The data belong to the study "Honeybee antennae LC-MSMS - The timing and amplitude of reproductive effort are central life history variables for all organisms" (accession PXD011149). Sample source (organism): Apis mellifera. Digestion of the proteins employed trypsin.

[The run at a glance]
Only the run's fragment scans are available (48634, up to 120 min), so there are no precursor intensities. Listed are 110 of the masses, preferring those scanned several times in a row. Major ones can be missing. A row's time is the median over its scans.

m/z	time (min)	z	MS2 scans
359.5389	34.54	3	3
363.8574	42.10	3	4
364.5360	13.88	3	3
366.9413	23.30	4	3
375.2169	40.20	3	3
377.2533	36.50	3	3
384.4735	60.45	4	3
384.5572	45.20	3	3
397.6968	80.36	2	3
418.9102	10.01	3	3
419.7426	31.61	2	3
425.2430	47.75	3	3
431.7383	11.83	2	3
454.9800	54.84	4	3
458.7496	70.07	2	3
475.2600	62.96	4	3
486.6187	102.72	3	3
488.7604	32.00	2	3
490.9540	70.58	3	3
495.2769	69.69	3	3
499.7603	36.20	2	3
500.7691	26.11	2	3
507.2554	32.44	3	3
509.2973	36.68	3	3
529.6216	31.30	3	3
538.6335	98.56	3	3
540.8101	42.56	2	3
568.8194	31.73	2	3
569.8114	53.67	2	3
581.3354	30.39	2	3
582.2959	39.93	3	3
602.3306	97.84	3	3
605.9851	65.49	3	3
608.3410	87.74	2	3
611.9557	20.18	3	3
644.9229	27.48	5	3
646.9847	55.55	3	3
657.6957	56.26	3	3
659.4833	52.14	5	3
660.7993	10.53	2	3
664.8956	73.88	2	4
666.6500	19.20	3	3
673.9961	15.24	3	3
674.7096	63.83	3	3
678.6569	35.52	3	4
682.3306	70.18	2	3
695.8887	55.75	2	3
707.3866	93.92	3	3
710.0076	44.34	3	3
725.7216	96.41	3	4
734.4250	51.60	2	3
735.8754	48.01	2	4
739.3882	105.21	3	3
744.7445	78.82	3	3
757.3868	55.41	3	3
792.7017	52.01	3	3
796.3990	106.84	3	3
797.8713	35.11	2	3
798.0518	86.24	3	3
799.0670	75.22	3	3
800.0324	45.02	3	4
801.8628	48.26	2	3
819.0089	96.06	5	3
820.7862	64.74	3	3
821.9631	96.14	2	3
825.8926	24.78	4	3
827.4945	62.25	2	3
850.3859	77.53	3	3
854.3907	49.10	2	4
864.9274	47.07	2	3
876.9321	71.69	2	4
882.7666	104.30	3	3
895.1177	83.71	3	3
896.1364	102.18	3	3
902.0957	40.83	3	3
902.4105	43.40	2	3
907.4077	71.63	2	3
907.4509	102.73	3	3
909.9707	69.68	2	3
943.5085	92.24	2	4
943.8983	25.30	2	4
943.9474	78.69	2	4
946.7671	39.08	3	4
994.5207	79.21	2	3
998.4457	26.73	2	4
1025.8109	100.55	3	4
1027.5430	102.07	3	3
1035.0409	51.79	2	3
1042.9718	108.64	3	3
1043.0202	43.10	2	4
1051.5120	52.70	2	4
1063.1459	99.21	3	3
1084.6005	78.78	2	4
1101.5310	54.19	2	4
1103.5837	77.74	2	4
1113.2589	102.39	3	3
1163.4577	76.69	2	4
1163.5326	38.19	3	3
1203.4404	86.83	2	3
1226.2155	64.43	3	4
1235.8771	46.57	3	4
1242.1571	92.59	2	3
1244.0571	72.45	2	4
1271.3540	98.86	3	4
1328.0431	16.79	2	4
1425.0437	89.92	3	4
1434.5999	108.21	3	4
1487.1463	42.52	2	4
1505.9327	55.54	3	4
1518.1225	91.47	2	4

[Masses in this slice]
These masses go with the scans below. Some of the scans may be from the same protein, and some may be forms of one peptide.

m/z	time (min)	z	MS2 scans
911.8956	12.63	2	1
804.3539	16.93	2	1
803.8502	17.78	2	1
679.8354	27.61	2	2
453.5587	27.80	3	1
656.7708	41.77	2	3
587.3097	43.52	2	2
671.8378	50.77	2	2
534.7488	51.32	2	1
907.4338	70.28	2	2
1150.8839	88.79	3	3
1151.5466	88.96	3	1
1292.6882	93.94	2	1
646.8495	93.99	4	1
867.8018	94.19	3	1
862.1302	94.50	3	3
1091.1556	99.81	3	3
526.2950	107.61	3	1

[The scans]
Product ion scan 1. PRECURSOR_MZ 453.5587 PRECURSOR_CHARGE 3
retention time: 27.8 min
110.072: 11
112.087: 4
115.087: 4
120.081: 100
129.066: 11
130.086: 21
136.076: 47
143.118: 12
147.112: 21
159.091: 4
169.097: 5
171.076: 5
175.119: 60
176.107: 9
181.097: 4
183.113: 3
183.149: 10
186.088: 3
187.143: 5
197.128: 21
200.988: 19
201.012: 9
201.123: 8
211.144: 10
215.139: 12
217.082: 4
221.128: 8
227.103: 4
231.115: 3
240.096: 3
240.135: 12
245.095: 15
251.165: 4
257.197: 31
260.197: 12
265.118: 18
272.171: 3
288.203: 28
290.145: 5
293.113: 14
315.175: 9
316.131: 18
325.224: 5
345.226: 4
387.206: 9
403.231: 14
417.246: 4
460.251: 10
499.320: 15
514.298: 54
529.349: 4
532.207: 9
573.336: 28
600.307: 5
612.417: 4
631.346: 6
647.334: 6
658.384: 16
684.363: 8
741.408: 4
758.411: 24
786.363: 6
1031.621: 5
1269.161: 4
Best match: TDPM[Oxidation]AVVDPELR
Probability: 0.99
From: Glucose dehydrogenase [FAD, quinone] (LOC552457, A0A7M7GSU0)
Peak assignments: y1 +R = 175.119 | y2 +L = 288.203 | y3 +E = 417.246 | y4 +P = 514.298 | b2 +TD = 217.082 | b5 +PM[Oxidation]A = 532.207 | Imm-R-NH3 = 112.087

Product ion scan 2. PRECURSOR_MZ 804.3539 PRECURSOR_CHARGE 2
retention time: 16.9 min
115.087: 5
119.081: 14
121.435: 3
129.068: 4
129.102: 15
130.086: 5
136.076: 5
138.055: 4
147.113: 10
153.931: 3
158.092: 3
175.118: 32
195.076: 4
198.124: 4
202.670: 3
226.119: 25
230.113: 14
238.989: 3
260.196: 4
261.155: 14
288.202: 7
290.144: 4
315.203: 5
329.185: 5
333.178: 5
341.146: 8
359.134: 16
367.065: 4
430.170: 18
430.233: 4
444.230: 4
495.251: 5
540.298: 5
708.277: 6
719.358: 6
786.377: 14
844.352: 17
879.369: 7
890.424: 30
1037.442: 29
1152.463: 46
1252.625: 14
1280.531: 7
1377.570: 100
Best match: TQPQDSAC[Carbamidomethyl]QAMVDR as its M+1 isotope
Probability: 0.99
From: Glucose dehydrogenase [FAD, quinone] (LOC552457, A0A7M7GSU0)
Peak assignments: y1 +R = 175.118 | y2 +D = 290.144 | y6 = 719.358 | y7 +C[Carbamidomethyl] = 879.369 | y9 +SA = 1037.442 | y10 +D = 1152.463 | y11 +Q = 1280.531 | y12 +P = 1377.570 | b2 +TQ = 230.113 | y1-NH3 = 158.092 | internal-QP-CO = 198.124 | internal-QP = 226.119 | internal-PQD = 341.146

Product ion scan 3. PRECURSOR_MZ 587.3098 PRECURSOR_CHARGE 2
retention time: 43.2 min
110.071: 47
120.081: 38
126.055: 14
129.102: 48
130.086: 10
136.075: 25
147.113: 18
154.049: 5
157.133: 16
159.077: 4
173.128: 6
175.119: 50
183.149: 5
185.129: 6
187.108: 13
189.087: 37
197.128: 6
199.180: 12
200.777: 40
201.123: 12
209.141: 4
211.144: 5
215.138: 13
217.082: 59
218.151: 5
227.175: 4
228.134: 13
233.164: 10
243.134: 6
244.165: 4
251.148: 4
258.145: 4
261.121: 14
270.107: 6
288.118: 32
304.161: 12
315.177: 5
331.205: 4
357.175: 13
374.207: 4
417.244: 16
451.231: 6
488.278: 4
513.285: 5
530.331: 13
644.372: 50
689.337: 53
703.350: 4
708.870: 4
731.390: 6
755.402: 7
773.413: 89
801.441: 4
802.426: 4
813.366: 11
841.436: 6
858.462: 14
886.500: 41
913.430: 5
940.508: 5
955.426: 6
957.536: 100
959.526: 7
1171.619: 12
Best match: SEALENLIER
Probability: 0.99
From: Eukaryotic translation initiation factor 3 subunit E (551242, A0A7M7R7I8)
Peak assignments: y1 +R = 175.119 | y2 +E = 304.161 | y3 +I = 417.244 | y4 +L = 530.331 | y5 +N = 644.372 | y6 +E = 773.413 | y7 +L = 886.500 | y8 +A = 957.536 | b2 +SE = 217.082 | b3 +A = 288.118 | y6-H2O = 755.402 | y8-NH3 = 940.508 | b3-H2O = 270.107 | a2 = 189.087 | internal-AL-CO = 157.133 | internal-AL = 185.129 | internal-LI-CO = 199.180 | internal-LE-CO = 215.138 | internal-LI = 227.175 | internal-NL = 228.134 | internal-LE = 243.134 | internal-LEN = 357.175

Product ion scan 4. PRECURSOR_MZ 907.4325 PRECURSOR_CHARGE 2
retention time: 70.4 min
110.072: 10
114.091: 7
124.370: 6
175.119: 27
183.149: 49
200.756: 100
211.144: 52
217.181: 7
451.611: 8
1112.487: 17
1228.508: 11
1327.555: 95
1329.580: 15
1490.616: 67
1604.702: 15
Best match: IPLYTDEYWNC[Carbamidomethyl]AIR
Probability: 0.90
From: Glucose dehydrogenase [FAD, quinone] (LOC552457, A0A7M7GSU0)
Peak assignments: y1 +R = 175.119 | y10 = 1327.555 | y11 +Y = 1490.616 | b2 +IP = 211.144 | a2 = 183.149

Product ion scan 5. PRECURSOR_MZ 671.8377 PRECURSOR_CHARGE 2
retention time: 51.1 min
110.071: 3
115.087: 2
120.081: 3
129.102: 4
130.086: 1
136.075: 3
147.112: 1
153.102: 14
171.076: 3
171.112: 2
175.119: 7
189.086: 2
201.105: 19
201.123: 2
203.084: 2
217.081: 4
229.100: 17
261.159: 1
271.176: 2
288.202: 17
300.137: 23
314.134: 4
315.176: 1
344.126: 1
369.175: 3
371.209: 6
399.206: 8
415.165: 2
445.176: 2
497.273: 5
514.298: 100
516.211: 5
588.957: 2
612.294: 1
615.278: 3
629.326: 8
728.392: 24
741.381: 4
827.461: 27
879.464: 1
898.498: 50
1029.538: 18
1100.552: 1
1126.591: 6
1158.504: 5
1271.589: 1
Against scan 1, the neutral mass is about 15.99 Da lighter. Shared peaks include scan 1's b2, y1, y2 and y4. Shifted by that mass: scan 1's b5 to 516.211.
Best match: TDPMAVVDPELR
Probability: 0.99
From: Glucose dehydrogenase [FAD, quinone] (LOC552457, A0A7M7GSU0)
Peak assignments: y1 +R = 175.119 | y2 +L = 288.202 | y4 +PE = 514.298 | y5 +D = 629.326 | y6 +V = 728.392 | y7 +V = 827.461 | y8 +A = 898.498 | y9 +M = 1029.538 | y10 +P = 1126.591 | b2 +TD = 217.081 | b3 +P = 314.134 | b4 +M = 445.176 | b5 +A = 516.211 | b6 +V = 615.278 | y2-NH3 = 271.176 | y4-NH3 = 497.273 | y5-NH3 = 612.294 | a2 = 189.086 | internal-AV = 171.112 | internal-PM-CO = 201.105 | internal-MA = 203.084 | internal-PM = 229.100 | internal-PMA = 300.137 | internal-DPM = 344.126 | internal-PMAV = 399.206 | internal-DPMA = 415.165

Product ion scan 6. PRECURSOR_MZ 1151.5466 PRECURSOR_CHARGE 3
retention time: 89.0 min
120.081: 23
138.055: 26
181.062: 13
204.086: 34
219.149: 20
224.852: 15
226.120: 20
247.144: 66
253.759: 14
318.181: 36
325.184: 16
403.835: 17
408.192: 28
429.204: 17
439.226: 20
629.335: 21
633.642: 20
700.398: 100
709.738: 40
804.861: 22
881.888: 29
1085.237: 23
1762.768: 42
Best match: VFALENPQVN[Deamidated]VLNYSPGPVETDMYHEVC[Carbamidomethyl]TK as its M+1 isotope
Probability: 0.15
Other possibilities: VFALEN[Deamidated]PQVNVLNYSPGPVETDMYHEVC[Carbamidomethyl]TK as its M+1 isotope 0.15; VFALENPQVNVLN[Deamidated]YSPGPVETDMYHEVC[Carbamidomethyl]TK as its M+1 isotope 0.15
From: Sepiapterin reductase (LOC551857, A0A7M7M5A8), if the peptide is right
Peak assignments, taking the likeliest candidate: y3 +C[Carbamidomethyl]TK = 408.192 | y13^2 = 804.861 | y15 +PG = 1762.768 | y15^2 = 881.888 | b2 +VF = 247.144 | b3 +A = 318.181 | a2 = 219.149 | internal-PQ = 226.120 | internal-PQV = 325.184 | Imm-F = 120.081

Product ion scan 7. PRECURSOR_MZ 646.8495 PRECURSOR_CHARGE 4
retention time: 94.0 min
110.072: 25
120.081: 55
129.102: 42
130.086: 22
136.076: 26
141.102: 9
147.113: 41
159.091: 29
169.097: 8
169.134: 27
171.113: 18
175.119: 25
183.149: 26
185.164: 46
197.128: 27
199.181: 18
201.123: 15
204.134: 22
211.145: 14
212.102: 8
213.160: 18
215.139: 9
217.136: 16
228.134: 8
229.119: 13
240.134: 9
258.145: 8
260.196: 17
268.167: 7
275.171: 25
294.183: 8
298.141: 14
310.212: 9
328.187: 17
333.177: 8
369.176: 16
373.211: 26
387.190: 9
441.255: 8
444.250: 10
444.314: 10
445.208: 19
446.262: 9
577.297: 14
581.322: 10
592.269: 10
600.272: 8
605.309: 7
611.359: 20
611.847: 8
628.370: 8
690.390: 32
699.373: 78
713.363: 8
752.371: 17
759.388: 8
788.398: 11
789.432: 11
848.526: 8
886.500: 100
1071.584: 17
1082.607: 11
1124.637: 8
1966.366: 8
Best match: VIDASIMPTITSGNINAPVIMIGEK
Probability: 0.90
From: Glucose dehydrogenase [FAD, quinone] (LOC552457, A0A7M7GSU0)
Peak assignments: y1 +K = 147.113 | y3 +GE = 333.177 | y4 +I = 446.262 | y5 +M = 577.297 | y6 +I = 690.390 | y8 +PV = 886.500 | y10 +NA = 1071.584 | b2 +VI = 213.160 | b3 +D = 328.187 | y1-H2O = 129.102 | y1-NH3 = 130.086 | y2-H2O = 258.145 | y14-NH3^2 = 713.363 | b6-H2O = 581.322 | a2 = 185.164 | internal-APV = 268.167 | internal-PVI = 310.212 | internal-IDAS = 387.190 | internal-PVIM = 441.255 | internal-PVIMIG = 611.359

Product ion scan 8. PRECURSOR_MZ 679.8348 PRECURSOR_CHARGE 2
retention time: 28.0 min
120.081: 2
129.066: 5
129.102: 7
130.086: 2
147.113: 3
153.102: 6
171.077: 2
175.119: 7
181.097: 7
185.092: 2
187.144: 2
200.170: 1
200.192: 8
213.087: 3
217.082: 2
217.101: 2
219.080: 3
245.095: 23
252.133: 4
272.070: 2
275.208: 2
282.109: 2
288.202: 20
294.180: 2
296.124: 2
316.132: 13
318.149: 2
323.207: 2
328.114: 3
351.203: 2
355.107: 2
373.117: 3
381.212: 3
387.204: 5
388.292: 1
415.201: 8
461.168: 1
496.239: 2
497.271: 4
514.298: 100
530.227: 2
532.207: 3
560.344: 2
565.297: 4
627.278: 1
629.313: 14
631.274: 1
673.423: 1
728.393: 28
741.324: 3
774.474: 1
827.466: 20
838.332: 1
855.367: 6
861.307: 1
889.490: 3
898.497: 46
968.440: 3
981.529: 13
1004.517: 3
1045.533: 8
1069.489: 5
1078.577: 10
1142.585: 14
The same neutral mass as scan 1, at another charge and at about the same time. Recurring here: scan 1's b2, b5, y1, y2 and y4.
Best match: TDPM[Oxidation]AVVDPELR
Probability: 0.99
From: Glucose dehydrogenase [FAD, quinone] (LOC552457, A0A7M7GSU0)
Peak assignments: y1 +R = 175.119 | y2 +L = 288.202 | y4 +PE = 514.298 | y6 +VD = 728.393 | y7 +V = 827.466 | y8 +A = 898.497 | y9 +M[Oxidation] = 1045.533 | y10 +P = 1142.585 | b2 +TD = 217.082 | b4 +PM[Oxidation] = 461.168 | b5 +A = 532.207 | b6 +V = 631.274 | y4-NH3 = 497.271 | y9-CH4SO = 981.529 | b3-H2O = 296.124 | internal-DP-CO = 185.092 | internal-DP = 213.087 | internal-PM[Oxidation]-CO = 217.101 | internal-M[Oxidation]A = 219.080 | internal-PM[Oxidation] = 245.095 | internal-PM[Oxidation]A = 316.132 | internal-M[Oxidation]AV = 318.149 | internal-PM[Oxidation]AV = 415.201
Probably mixed in: EC[Carbamidomethyl]TLNNMDSFK (2+), giving y1 = 147.113 | y2 = 294.180 | y3 = 381.212 | y4 = 496.239 | y5 = 627.278 | y6 = 741.324 | y7 = 855.367 | y9 = 1069.489

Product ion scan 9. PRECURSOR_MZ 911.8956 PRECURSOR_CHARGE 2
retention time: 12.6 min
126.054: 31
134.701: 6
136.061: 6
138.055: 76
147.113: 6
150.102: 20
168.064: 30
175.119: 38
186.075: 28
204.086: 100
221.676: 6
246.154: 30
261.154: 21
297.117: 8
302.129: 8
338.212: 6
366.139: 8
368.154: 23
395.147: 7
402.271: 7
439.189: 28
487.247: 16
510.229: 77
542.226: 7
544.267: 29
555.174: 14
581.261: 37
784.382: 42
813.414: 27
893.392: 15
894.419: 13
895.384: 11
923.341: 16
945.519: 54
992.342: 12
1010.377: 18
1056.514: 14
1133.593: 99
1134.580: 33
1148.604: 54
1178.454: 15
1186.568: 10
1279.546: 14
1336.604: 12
Best match: no confident match

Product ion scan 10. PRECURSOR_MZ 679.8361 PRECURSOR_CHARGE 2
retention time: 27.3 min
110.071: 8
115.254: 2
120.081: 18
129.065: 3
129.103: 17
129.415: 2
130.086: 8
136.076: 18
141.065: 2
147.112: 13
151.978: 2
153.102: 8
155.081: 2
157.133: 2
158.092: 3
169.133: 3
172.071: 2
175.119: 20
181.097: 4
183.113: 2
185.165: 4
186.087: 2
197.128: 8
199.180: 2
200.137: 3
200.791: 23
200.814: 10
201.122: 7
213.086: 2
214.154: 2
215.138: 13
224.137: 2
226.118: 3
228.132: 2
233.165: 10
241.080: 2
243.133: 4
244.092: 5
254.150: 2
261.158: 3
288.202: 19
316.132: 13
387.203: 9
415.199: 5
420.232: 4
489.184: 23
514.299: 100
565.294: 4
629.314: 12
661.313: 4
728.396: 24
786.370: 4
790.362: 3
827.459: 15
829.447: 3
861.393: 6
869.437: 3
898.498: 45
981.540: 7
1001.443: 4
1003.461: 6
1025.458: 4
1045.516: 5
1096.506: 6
The same precursor as scan 8. The peaks in common include scan 8's y1, y2, y4, y6, y7, y8 and y9.
Best match: TDPM[Oxidation]AVVDPELR
Probability: 0.99
From: Glucose dehydrogenase [FAD, quinone] (LOC552457, A0A7M7GSU0)
Peak assignments: y1 +R = 175.119 | y2 +L = 288.202 | y4 +PE = 514.299 | y5 +D = 629.314 | y6 +V = 728.396 | y7 +V = 827.459 | y8 +A = 898.498 | y9 +M[Oxidation] = 1045.516 | y1-NH3 = 158.092 | y9-CH4SO = 981.540 | internal-DP = 213.086 | internal-EL-CO = 215.138 | internal-EL = 243.133 | internal-PM[Oxidation]A = 316.132 | internal-PM[Oxidation]AV = 415.199

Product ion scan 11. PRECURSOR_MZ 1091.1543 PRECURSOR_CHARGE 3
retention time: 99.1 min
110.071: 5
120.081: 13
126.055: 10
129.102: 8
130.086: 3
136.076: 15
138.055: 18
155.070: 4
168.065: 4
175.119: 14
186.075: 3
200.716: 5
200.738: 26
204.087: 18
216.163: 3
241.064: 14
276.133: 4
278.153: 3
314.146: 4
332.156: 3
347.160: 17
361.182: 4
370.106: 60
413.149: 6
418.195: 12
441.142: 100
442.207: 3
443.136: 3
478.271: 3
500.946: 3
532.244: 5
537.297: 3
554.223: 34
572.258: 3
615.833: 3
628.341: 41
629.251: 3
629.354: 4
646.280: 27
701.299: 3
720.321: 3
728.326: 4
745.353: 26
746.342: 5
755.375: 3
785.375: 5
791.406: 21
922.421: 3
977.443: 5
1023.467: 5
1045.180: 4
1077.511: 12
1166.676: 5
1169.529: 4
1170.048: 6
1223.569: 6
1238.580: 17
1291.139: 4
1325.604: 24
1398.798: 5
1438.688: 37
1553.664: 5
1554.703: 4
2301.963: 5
Best match: unknown

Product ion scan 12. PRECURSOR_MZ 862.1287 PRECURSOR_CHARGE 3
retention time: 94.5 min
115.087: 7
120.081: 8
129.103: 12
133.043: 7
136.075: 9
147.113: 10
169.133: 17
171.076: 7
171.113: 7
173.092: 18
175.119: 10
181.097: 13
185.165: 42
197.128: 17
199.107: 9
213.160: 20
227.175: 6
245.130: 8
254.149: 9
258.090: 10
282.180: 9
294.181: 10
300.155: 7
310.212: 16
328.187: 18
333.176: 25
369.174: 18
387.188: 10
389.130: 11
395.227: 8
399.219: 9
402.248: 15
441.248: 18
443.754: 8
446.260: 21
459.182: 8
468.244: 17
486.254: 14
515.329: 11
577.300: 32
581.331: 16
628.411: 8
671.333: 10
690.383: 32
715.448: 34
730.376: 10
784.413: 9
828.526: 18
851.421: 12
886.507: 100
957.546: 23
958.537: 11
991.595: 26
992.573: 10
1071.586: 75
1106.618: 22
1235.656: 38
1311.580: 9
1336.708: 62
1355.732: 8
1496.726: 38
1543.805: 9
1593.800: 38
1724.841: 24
Same neutral mass as scan 7, at another charge. The peaks in common include that scan's b3, y1, y3, y4, y5, y6, y8 and y10.
Best match: VIDASIMPTITSGNINAPVIMIGEK
Probability: 0.99
From: Glucose dehydrogenase [FAD, quinone] (LOC552457, A0A7M7GSU0)
Peak assignments: y1 +K = 147.113 | y3 +GE = 333.176 | y4 +I = 446.260 | y5 +M = 577.300 | y6 +I = 690.383 | y7^2 +V = 395.227 | y8 +P = 886.507 | y8^2 = 443.754 | y9 +A = 957.546 | y10 +N = 1071.586 | y13 +GNI = 1355.732 | y15 +TS = 1543.805 | b2 +VI = 213.160 | b3 +D = 328.187 | b4 +A = 399.219 | b5 +S = 486.254 | b7 +IM = 730.376 | y1-H2O = 129.103 | b5-H2O = 468.244 | b6-H2O = 581.331 | a2 = 185.165 | internal-PV-CO = 169.133 | internal-IG = 171.113 | internal-PT-H2O = 181.097 | internal-PV = 197.128 | internal-PT = 199.107 | internal-IM = 245.130 | internal-IDA = 300.155 | internal-PVI = 310.212 | internal-IDAS = 387.188

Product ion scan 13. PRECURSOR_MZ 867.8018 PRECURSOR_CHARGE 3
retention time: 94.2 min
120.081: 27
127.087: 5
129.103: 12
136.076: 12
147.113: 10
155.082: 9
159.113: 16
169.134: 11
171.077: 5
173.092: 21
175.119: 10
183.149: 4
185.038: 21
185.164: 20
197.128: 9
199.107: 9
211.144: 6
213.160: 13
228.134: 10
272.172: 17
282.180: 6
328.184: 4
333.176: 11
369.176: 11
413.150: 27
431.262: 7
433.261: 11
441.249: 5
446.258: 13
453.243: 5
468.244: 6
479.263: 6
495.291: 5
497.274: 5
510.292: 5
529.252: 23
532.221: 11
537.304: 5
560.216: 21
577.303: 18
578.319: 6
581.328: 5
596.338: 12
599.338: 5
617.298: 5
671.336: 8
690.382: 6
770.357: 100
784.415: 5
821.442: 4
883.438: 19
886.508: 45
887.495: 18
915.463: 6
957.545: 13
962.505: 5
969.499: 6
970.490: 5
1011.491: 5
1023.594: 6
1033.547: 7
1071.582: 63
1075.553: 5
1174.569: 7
Best match: VIDASIM[Oxidation]PTITSGNINAPVIMIGEK as its M+1 isotope
Probability: 0.50
Other possibilities: VIDASIMP[Oxidation]TITSGNINAPVIMIGEK as its M+1 isotope 0.40
From: Glucose dehydrogenase [FAD, quinone] (LOC552457, A0A7M7GSU0)
Peak assignments, taking the likeliest candidate: y1 +K = 147.113 | y3 +GE = 333.176 | y4 +I = 446.258 | y5 +M = 577.303 | y6 +I = 690.382 | y8 +PV = 886.508 | y9 +A = 957.545 | y10 +N = 1071.582 | b2 +VI = 213.160 | b3 +D = 328.184 | b6 +ASI = 599.338 | y1-H2O = 129.103 | b5-H2O = 468.244 | b6-H2O = 581.328 | a2 = 185.164 | internal-PVIM = 441.249

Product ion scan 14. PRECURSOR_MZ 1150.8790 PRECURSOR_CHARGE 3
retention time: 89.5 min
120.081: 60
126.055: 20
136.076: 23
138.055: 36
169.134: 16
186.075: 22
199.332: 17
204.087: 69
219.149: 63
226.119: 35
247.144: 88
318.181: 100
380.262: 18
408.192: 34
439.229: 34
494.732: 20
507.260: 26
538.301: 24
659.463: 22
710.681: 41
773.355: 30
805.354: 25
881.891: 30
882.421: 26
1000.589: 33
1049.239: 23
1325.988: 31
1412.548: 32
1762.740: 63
Best match: VFALENPQVNVLNYSPGPVETDMYHEVC[Carbamidomethyl]TK
Probability: 0.60
From: Sepiapterin reductase (LOC551857, A0A7M7M5A8), if the peptide is right
Peak assignments: y3 +C[Carbamidomethyl]TK = 408.192 | y4 +V = 507.260 | y6 +HE = 773.355 | y15^2 = 881.891 | b2 +VF = 247.144 | b3 +A = 318.181 | a2 = 219.149 | internal-PQ = 226.119 | internal-NPQV = 439.229 | internal-PQVNV = 538.301 | Imm-F = 120.081 | Imm-Y = 136.076

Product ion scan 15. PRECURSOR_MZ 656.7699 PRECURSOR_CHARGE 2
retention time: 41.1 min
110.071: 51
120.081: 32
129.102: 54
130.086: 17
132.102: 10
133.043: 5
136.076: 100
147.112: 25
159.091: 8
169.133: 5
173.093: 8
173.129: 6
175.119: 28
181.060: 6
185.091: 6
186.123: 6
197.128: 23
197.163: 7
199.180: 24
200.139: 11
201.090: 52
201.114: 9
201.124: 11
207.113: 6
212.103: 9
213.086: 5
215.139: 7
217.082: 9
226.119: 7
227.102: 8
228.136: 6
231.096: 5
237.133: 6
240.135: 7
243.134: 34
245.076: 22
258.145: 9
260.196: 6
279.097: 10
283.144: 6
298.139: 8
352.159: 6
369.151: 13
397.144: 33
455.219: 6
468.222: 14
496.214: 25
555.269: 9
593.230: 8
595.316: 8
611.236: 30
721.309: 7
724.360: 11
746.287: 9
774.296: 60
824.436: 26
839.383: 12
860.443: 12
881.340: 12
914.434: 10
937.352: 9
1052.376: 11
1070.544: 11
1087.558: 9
Best match: SGDHVDYYDEL
Probability: 0.99
From: Sepiapterin reductase (LOC551857, A0A7M7M5A8)
Peak assignments: y1 +L = 132.102 | b4 = 397.144 | b5 +V = 496.214 | b6 +D = 611.236 | b7 +Y = 774.296 | b8 +Y = 937.352 | b9 +D = 1052.376 | y2-H2O = 243.134 | b6-H2O = 593.230 | a4 = 369.151 | internal-DHV = 352.159 | Imm-H = 110.071 | Imm-Y = 136.076

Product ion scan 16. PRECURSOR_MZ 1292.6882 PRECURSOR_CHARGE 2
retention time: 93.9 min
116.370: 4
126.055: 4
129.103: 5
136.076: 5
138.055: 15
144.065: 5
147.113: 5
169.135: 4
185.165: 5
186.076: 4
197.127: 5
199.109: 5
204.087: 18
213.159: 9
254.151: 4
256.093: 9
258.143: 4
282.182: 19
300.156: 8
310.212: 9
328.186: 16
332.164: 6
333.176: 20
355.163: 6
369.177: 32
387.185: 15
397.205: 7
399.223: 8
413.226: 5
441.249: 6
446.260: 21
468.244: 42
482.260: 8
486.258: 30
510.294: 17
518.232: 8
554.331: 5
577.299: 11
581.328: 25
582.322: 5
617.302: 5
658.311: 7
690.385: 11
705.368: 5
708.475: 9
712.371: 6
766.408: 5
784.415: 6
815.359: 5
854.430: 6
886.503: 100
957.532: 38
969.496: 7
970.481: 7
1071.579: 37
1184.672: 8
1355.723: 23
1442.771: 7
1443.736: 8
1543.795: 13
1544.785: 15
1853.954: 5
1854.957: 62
The same neutral mass as scan 12, at another charge. Recurring here: that scan's y4, y5, y6, y8, y9, y10, y13 and y15.
Best match: VIDASIMPTITSGNINAPVIMIGEK
Probability: 0.99
From: Glucose dehydrogenase [FAD, quinone] (LOC552457, A0A7M7GSU0)
Peak assignments: y1 +K = 147.113 | y3 +GE = 333.176 | y4 +I = 446.260 | y5 +M = 577.299 | y6 +I = 690.385 | y8 +PV = 886.503 | y9 +A = 957.532 | y10 +N = 1071.579 | y11 +I = 1184.672 | y13 +GN = 1355.723 | y14 +S = 1442.771 | y15 +T = 1543.795 | b2 +VI = 213.159 | b3 +D = 328.186 | b4 +A = 399.223 | b5 +S = 486.258 | y1-H2O = 129.103 | y2-H2O = 258.143 | b5-H2O = 468.244 | b6-H2O = 581.328 | b7-H2O = 712.371 | a2 = 185.165 | internal-PV-CO = 169.135 | internal-PV = 197.127 | internal-PT = 199.109 | internal-IDA = 300.156 | internal-PVI = 310.212 | internal-SIM = 332.164 | internal-IDAS = 387.185 | internal-PVIM = 441.249

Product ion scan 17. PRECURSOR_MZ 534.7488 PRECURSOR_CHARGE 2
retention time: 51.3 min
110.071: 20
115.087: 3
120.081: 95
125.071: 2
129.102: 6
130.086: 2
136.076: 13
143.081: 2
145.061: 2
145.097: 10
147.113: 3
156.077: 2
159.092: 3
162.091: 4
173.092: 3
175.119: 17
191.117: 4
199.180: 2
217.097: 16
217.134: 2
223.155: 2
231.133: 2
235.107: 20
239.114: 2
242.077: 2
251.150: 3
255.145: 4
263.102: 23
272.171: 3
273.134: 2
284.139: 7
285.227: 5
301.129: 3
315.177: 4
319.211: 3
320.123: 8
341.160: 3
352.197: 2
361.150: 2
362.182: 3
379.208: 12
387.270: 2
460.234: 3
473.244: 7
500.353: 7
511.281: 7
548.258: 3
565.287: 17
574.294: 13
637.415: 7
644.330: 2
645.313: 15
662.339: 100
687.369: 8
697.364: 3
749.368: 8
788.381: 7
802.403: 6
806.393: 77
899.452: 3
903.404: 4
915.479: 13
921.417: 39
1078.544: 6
Best match: FDGSPWGFR
Probability: 0.99
From: Titin isoform X2 (LOC410204, A0A7M7MPX0)
Peak assignments: y1 +R = 175.119 | y3 +GF = 379.208 | y4 +W = 565.287 | y5 +P = 662.339 | y6 +S = 749.368 | y7 +G = 806.393 | y8 +D = 921.417 | b2 +FD = 263.102 | b3 +G = 320.123 | y3-NH3 = 362.182 | y4-NH3 = 548.258 | y5-NH3 = 645.313 | y7-H2O = 788.381 | y8-H2O = 903.404 | a2 = 235.107 | internal-GS = 145.061 | internal-PW = 284.139 | internal-PWG = 341.160 | Imm-F = 120.081 | Imm-W = 159.092

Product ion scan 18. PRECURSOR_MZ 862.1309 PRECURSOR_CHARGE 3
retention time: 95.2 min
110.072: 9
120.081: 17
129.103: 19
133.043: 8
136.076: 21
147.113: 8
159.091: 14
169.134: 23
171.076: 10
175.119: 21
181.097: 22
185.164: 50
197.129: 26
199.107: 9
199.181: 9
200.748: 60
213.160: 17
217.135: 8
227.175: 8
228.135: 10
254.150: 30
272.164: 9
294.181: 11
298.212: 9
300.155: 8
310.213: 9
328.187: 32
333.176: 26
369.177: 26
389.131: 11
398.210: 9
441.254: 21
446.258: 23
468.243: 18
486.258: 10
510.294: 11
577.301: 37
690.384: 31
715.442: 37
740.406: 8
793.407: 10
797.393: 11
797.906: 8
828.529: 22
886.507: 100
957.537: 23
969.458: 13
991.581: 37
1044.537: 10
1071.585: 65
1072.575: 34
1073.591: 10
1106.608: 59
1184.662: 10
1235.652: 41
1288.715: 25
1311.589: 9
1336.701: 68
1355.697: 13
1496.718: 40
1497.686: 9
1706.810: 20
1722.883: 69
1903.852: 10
The same neutral mass as scan 7, in a different charge state. The peaks in common include that scan's b3, y1, y3, y4, y5, y6, y8 and y10.
Best match: VIDASIMPTITSGNINAPVIMIGEK
Probability: 0.99
From: Glucose dehydrogenase [FAD, quinone] (LOC552457, A0A7M7GSU0)
Peak assignments: y1 +K = 147.113 | y3 +GE = 333.176 | y4 +I = 446.258 | y5 +M = 577.301 | y6 +I = 690.384 | y8 +PV = 886.507 | y9 +A = 957.537 | y10 +N = 1071.585 | y11 +I = 1184.662 | b2 +VI = 213.160 | b3 +D = 328.187 | b5 +AS = 486.258 | y1-H2O = 129.103 | b5-H2O = 468.243 | a2 = 185.164 | internal-IDA = 300.155 | internal-PVI = 310.213 | internal-PVIM = 441.254
Probably mixed in: MPC[Carbamidomethyl]TEDYLSLILNR (2+), giving y1 = 175.119 | b3 = 389.131 | y6 = 715.442 | y7 = 828.529 | y11 = 1336.701

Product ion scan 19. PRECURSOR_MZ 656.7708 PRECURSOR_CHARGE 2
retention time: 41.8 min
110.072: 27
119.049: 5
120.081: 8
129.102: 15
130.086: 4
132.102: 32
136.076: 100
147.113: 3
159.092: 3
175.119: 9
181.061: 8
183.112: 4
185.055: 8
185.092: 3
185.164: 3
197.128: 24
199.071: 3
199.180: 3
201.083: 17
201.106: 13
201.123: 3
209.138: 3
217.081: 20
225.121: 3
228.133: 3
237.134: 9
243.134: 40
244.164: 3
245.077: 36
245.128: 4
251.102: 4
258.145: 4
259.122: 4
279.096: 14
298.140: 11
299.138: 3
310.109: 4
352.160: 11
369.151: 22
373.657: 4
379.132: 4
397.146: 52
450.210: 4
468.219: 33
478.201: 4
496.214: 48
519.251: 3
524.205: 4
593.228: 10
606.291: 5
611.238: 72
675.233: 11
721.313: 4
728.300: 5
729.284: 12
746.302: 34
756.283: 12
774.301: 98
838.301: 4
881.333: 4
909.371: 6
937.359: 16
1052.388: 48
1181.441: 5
The same precursor as scan 15. The peaks in common include scan 15's b4, b5, b6, b7, b8, b9 and y1.
Best match: SGDHVDYYDEL
Probability: 0.99
From: Sepiapterin reductase (LOC551857, A0A7M7M5A8)
Peak assignments: y1 +L = 132.102 | b4 = 397.146 | b5 +V = 496.214 | b6 +D = 611.238 | b7 +Y = 774.301 | b8 +Y = 937.359 | b9 +D = 1052.388 | b10 +E = 1181.441 | y2-H2O = 243.134 | b4-H2O = 379.132 | b5-H2O = 478.201 | b6-H2O = 593.228 | b7-H2O = 756.283 | a4 = 369.151 | a5 = 468.219 | a8 = 909.371 | internal-HV-CO = 209.138 | internal-DE-CO = 217.081 | internal-HV = 237.134 | internal-DE = 245.077 | internal-DY-CO = 251.102 | internal-DY = 279.096 | internal-DHV = 352.160 | Imm-H = 110.072 | Imm-Y = 136.076

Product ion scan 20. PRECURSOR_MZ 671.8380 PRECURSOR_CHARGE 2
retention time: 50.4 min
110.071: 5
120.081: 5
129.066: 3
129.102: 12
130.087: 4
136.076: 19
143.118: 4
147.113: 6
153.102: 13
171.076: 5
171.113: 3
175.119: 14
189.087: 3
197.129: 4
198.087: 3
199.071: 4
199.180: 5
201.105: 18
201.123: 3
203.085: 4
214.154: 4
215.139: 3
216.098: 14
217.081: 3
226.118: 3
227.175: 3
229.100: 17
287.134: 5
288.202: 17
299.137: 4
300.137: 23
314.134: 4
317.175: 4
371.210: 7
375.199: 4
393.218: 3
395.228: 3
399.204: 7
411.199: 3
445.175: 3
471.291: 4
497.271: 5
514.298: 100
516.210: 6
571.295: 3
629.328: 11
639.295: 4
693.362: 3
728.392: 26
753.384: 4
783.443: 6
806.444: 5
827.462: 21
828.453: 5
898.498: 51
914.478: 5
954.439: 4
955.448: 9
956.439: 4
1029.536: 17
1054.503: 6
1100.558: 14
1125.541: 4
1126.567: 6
The same precursor as scan 5. Shared peaks include scan 5's y1, y2, y4, y5, y6, y7, y8 and y9.
Best match: TDPMAVVDPELR
Probability: 0.99
From: Glucose dehydrogenase [FAD, quinone] (LOC552457, A0A7M7GSU0)
Peak assignments: y1 +R = 175.119 | y2 +L = 288.202 | y4 +PE = 514.298 | y5 +D = 629.328 | y6 +V = 728.392 | y7 +V = 827.462 | y8 +A = 898.498 | y9 +M = 1029.536 | b2 +TD = 217.081 | b3 +P = 314.134 | b4 +M = 445.175 | b5 +A = 516.210 | y4-NH3 = 497.271 | b2-H2O = 199.071 | a2 = 189.087 | internal-AV-CO = 143.118 | internal-AV = 171.113 | internal-PM-CO = 201.105 | internal-MA = 203.085 | internal-PM = 229.100 | internal-PMA = 300.137 | internal-PMAV = 399.204

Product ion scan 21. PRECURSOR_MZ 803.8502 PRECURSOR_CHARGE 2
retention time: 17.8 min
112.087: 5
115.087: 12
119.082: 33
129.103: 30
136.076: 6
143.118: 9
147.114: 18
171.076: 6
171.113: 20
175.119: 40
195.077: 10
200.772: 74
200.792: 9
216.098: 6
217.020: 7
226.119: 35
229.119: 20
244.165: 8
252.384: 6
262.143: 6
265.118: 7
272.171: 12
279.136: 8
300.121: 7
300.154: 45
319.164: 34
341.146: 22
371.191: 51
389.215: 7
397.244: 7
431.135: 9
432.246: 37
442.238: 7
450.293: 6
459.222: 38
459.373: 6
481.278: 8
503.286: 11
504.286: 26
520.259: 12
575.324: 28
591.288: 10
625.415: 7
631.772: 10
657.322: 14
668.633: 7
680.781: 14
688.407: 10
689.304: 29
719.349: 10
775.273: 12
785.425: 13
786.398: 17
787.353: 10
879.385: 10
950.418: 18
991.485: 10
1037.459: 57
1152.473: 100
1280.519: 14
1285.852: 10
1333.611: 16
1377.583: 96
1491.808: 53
Best match: TQPQDSAC[Carbamidomethyl]QAMVDR
Probability: 0.99
From: Glucose dehydrogenase [FAD, quinone] (LOC552457, A0A7M7GSU0)
Peak assignments: y1 +R = 175.119 | y3 +VD = 389.215 | y4 +M = 520.259 | y5 +A = 591.288 | y6 +Q = 719.349 | y7 +C[Carbamidomethyl] = 879.385 | y8 +A = 950.418 | y9 +S = 1037.459 | y10 +D = 1152.473 | y11 +Q = 1280.519 | y12 +P = 1377.583 | y12^2 = 689.304 | y11-H2O^2 = 631.772 | y12-NH3^2 = 680.781 | internal-PQD = 341.146 | Imm-R-NH3 = 112.087

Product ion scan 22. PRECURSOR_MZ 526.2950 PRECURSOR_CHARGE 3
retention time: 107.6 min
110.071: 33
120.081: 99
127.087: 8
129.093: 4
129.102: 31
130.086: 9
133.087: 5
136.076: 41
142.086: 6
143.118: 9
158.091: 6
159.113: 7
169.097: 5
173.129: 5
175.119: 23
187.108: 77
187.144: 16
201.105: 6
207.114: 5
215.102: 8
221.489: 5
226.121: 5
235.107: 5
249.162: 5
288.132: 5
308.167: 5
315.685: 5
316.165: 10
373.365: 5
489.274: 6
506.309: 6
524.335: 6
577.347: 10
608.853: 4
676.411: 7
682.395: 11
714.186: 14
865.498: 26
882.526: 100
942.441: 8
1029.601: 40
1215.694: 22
Best match: DVFSVFPMLLRPR
Probability: 0.65
From: Glucose dehydrogenase [FAD, quinone] (LOC552457, A0A7M7GSU0), if the peptide is right
Peak assignments: y1 +R = 175.119 | y7 = 882.526 | y8 +F = 1029.601 | y10 +SV = 1215.694 | b2 +DV = 215.102 | y1-NH3 = 158.091 | y4-NH3 = 524.335 | y7-NH3 = 865.498 | a2 = 187.108 | internal-FS-CO = 207.114 | internal-FS = 235.107 | Imm-F = 120.081

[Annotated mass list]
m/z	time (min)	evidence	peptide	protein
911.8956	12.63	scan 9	not assigned	-
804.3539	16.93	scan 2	TQPQDSAC[Carbamidomethyl]QAMVDR as its M+1 isotope	Glucose dehydrogenase [FAD, quinone] (A0A7M7GSU0)
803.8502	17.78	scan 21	TQPQDSAC[Carbamidomethyl]QAMVDR	Glucose dehydrogenase [FAD, quinone] (A0A7M7GSU0)
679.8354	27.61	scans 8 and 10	TDPM[Oxidation]AVVDPELR	Glucose dehydrogenase [FAD, quinone] (A0A7M7GSU0)
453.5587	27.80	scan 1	TDPM[Oxidation]AVVDPELR	Glucose dehydrogenase [FAD, quinone] (A0A7M7GSU0)
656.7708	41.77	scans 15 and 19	SGDHVDYYDEL	Sepiapterin reductase (A0A7M7M5A8)
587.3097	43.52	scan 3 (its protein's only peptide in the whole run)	SEALENLIER	Eukaryotic translation initiation factor 3 subunit E (A0A7M7R7I8) (rests on one peptide)
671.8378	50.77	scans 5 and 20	TDPMAVVDPELR	Glucose dehydrogenase [FAD, quinone] (A0A7M7GSU0)
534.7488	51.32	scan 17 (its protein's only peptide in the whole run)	FDGSPWGFR	Titin isoform X2 (A0A7M7MPX0) (rests on one peptide)
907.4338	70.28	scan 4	IPLYTDEYWNC[Carbamidomethyl]AIR	Glucose dehydrogenase [FAD, quinone] (A0A7M7GSU0)
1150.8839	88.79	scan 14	VFALENPQVNVLNYSPGPVETDMYHEVC[Carbamidomethyl]TK (uncertain)	Sepiapterin reductase (A0A7M7M5A8), if the peptide is right
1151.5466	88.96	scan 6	VFALENPQVN[Deamidated]VLNYSPGPVETDMYHEVC[Carbamidomethyl]TK as its M+1 isotope (only a guess)	Sepiapterin reductase (A0A7M7M5A8), if the peptide is right
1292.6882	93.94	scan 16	VIDASIMPTITSGNINAPVIMIGEK	Glucose dehydrogenase [FAD, quinone] (A0A7M7GSU0)
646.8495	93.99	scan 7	VIDASIMPTITSGNINAPVIMIGEK	Glucose dehydrogenase [FAD, quinone] (A0A7M7GSU0)
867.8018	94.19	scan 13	VIDASIM[Oxidation]PTITSGNINAPVIMIGEK as its M+1 isotope (site uncertain)	Glucose dehydrogenase [FAD, quinone] (A0A7M7GSU0)
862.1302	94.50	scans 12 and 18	VIDASIMPTITSGNINAPVIMIGEK	Glucose dehydrogenase [FAD, quinone] (A0A7M7GSU0)
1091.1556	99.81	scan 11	not assigned	-
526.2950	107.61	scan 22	DVFSVFPMLLRPR (uncertain)	Glucose dehydrogenase [FAD, quinone] (A0A7M7GSU0), if the peptide is right

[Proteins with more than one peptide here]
- Scans 1, 2, 4, 5, 7, 8, 10, 12, 13, 16, 18, 20 and 21: 4 peptides of Glucose dehydrogenase [FAD, quinone] (LOC552457, A0A7M7GSU0). These scans cover residues 114-127, 532-545, 564-575 and 584-608 of its 629 residues. Scan 22 may belong here too.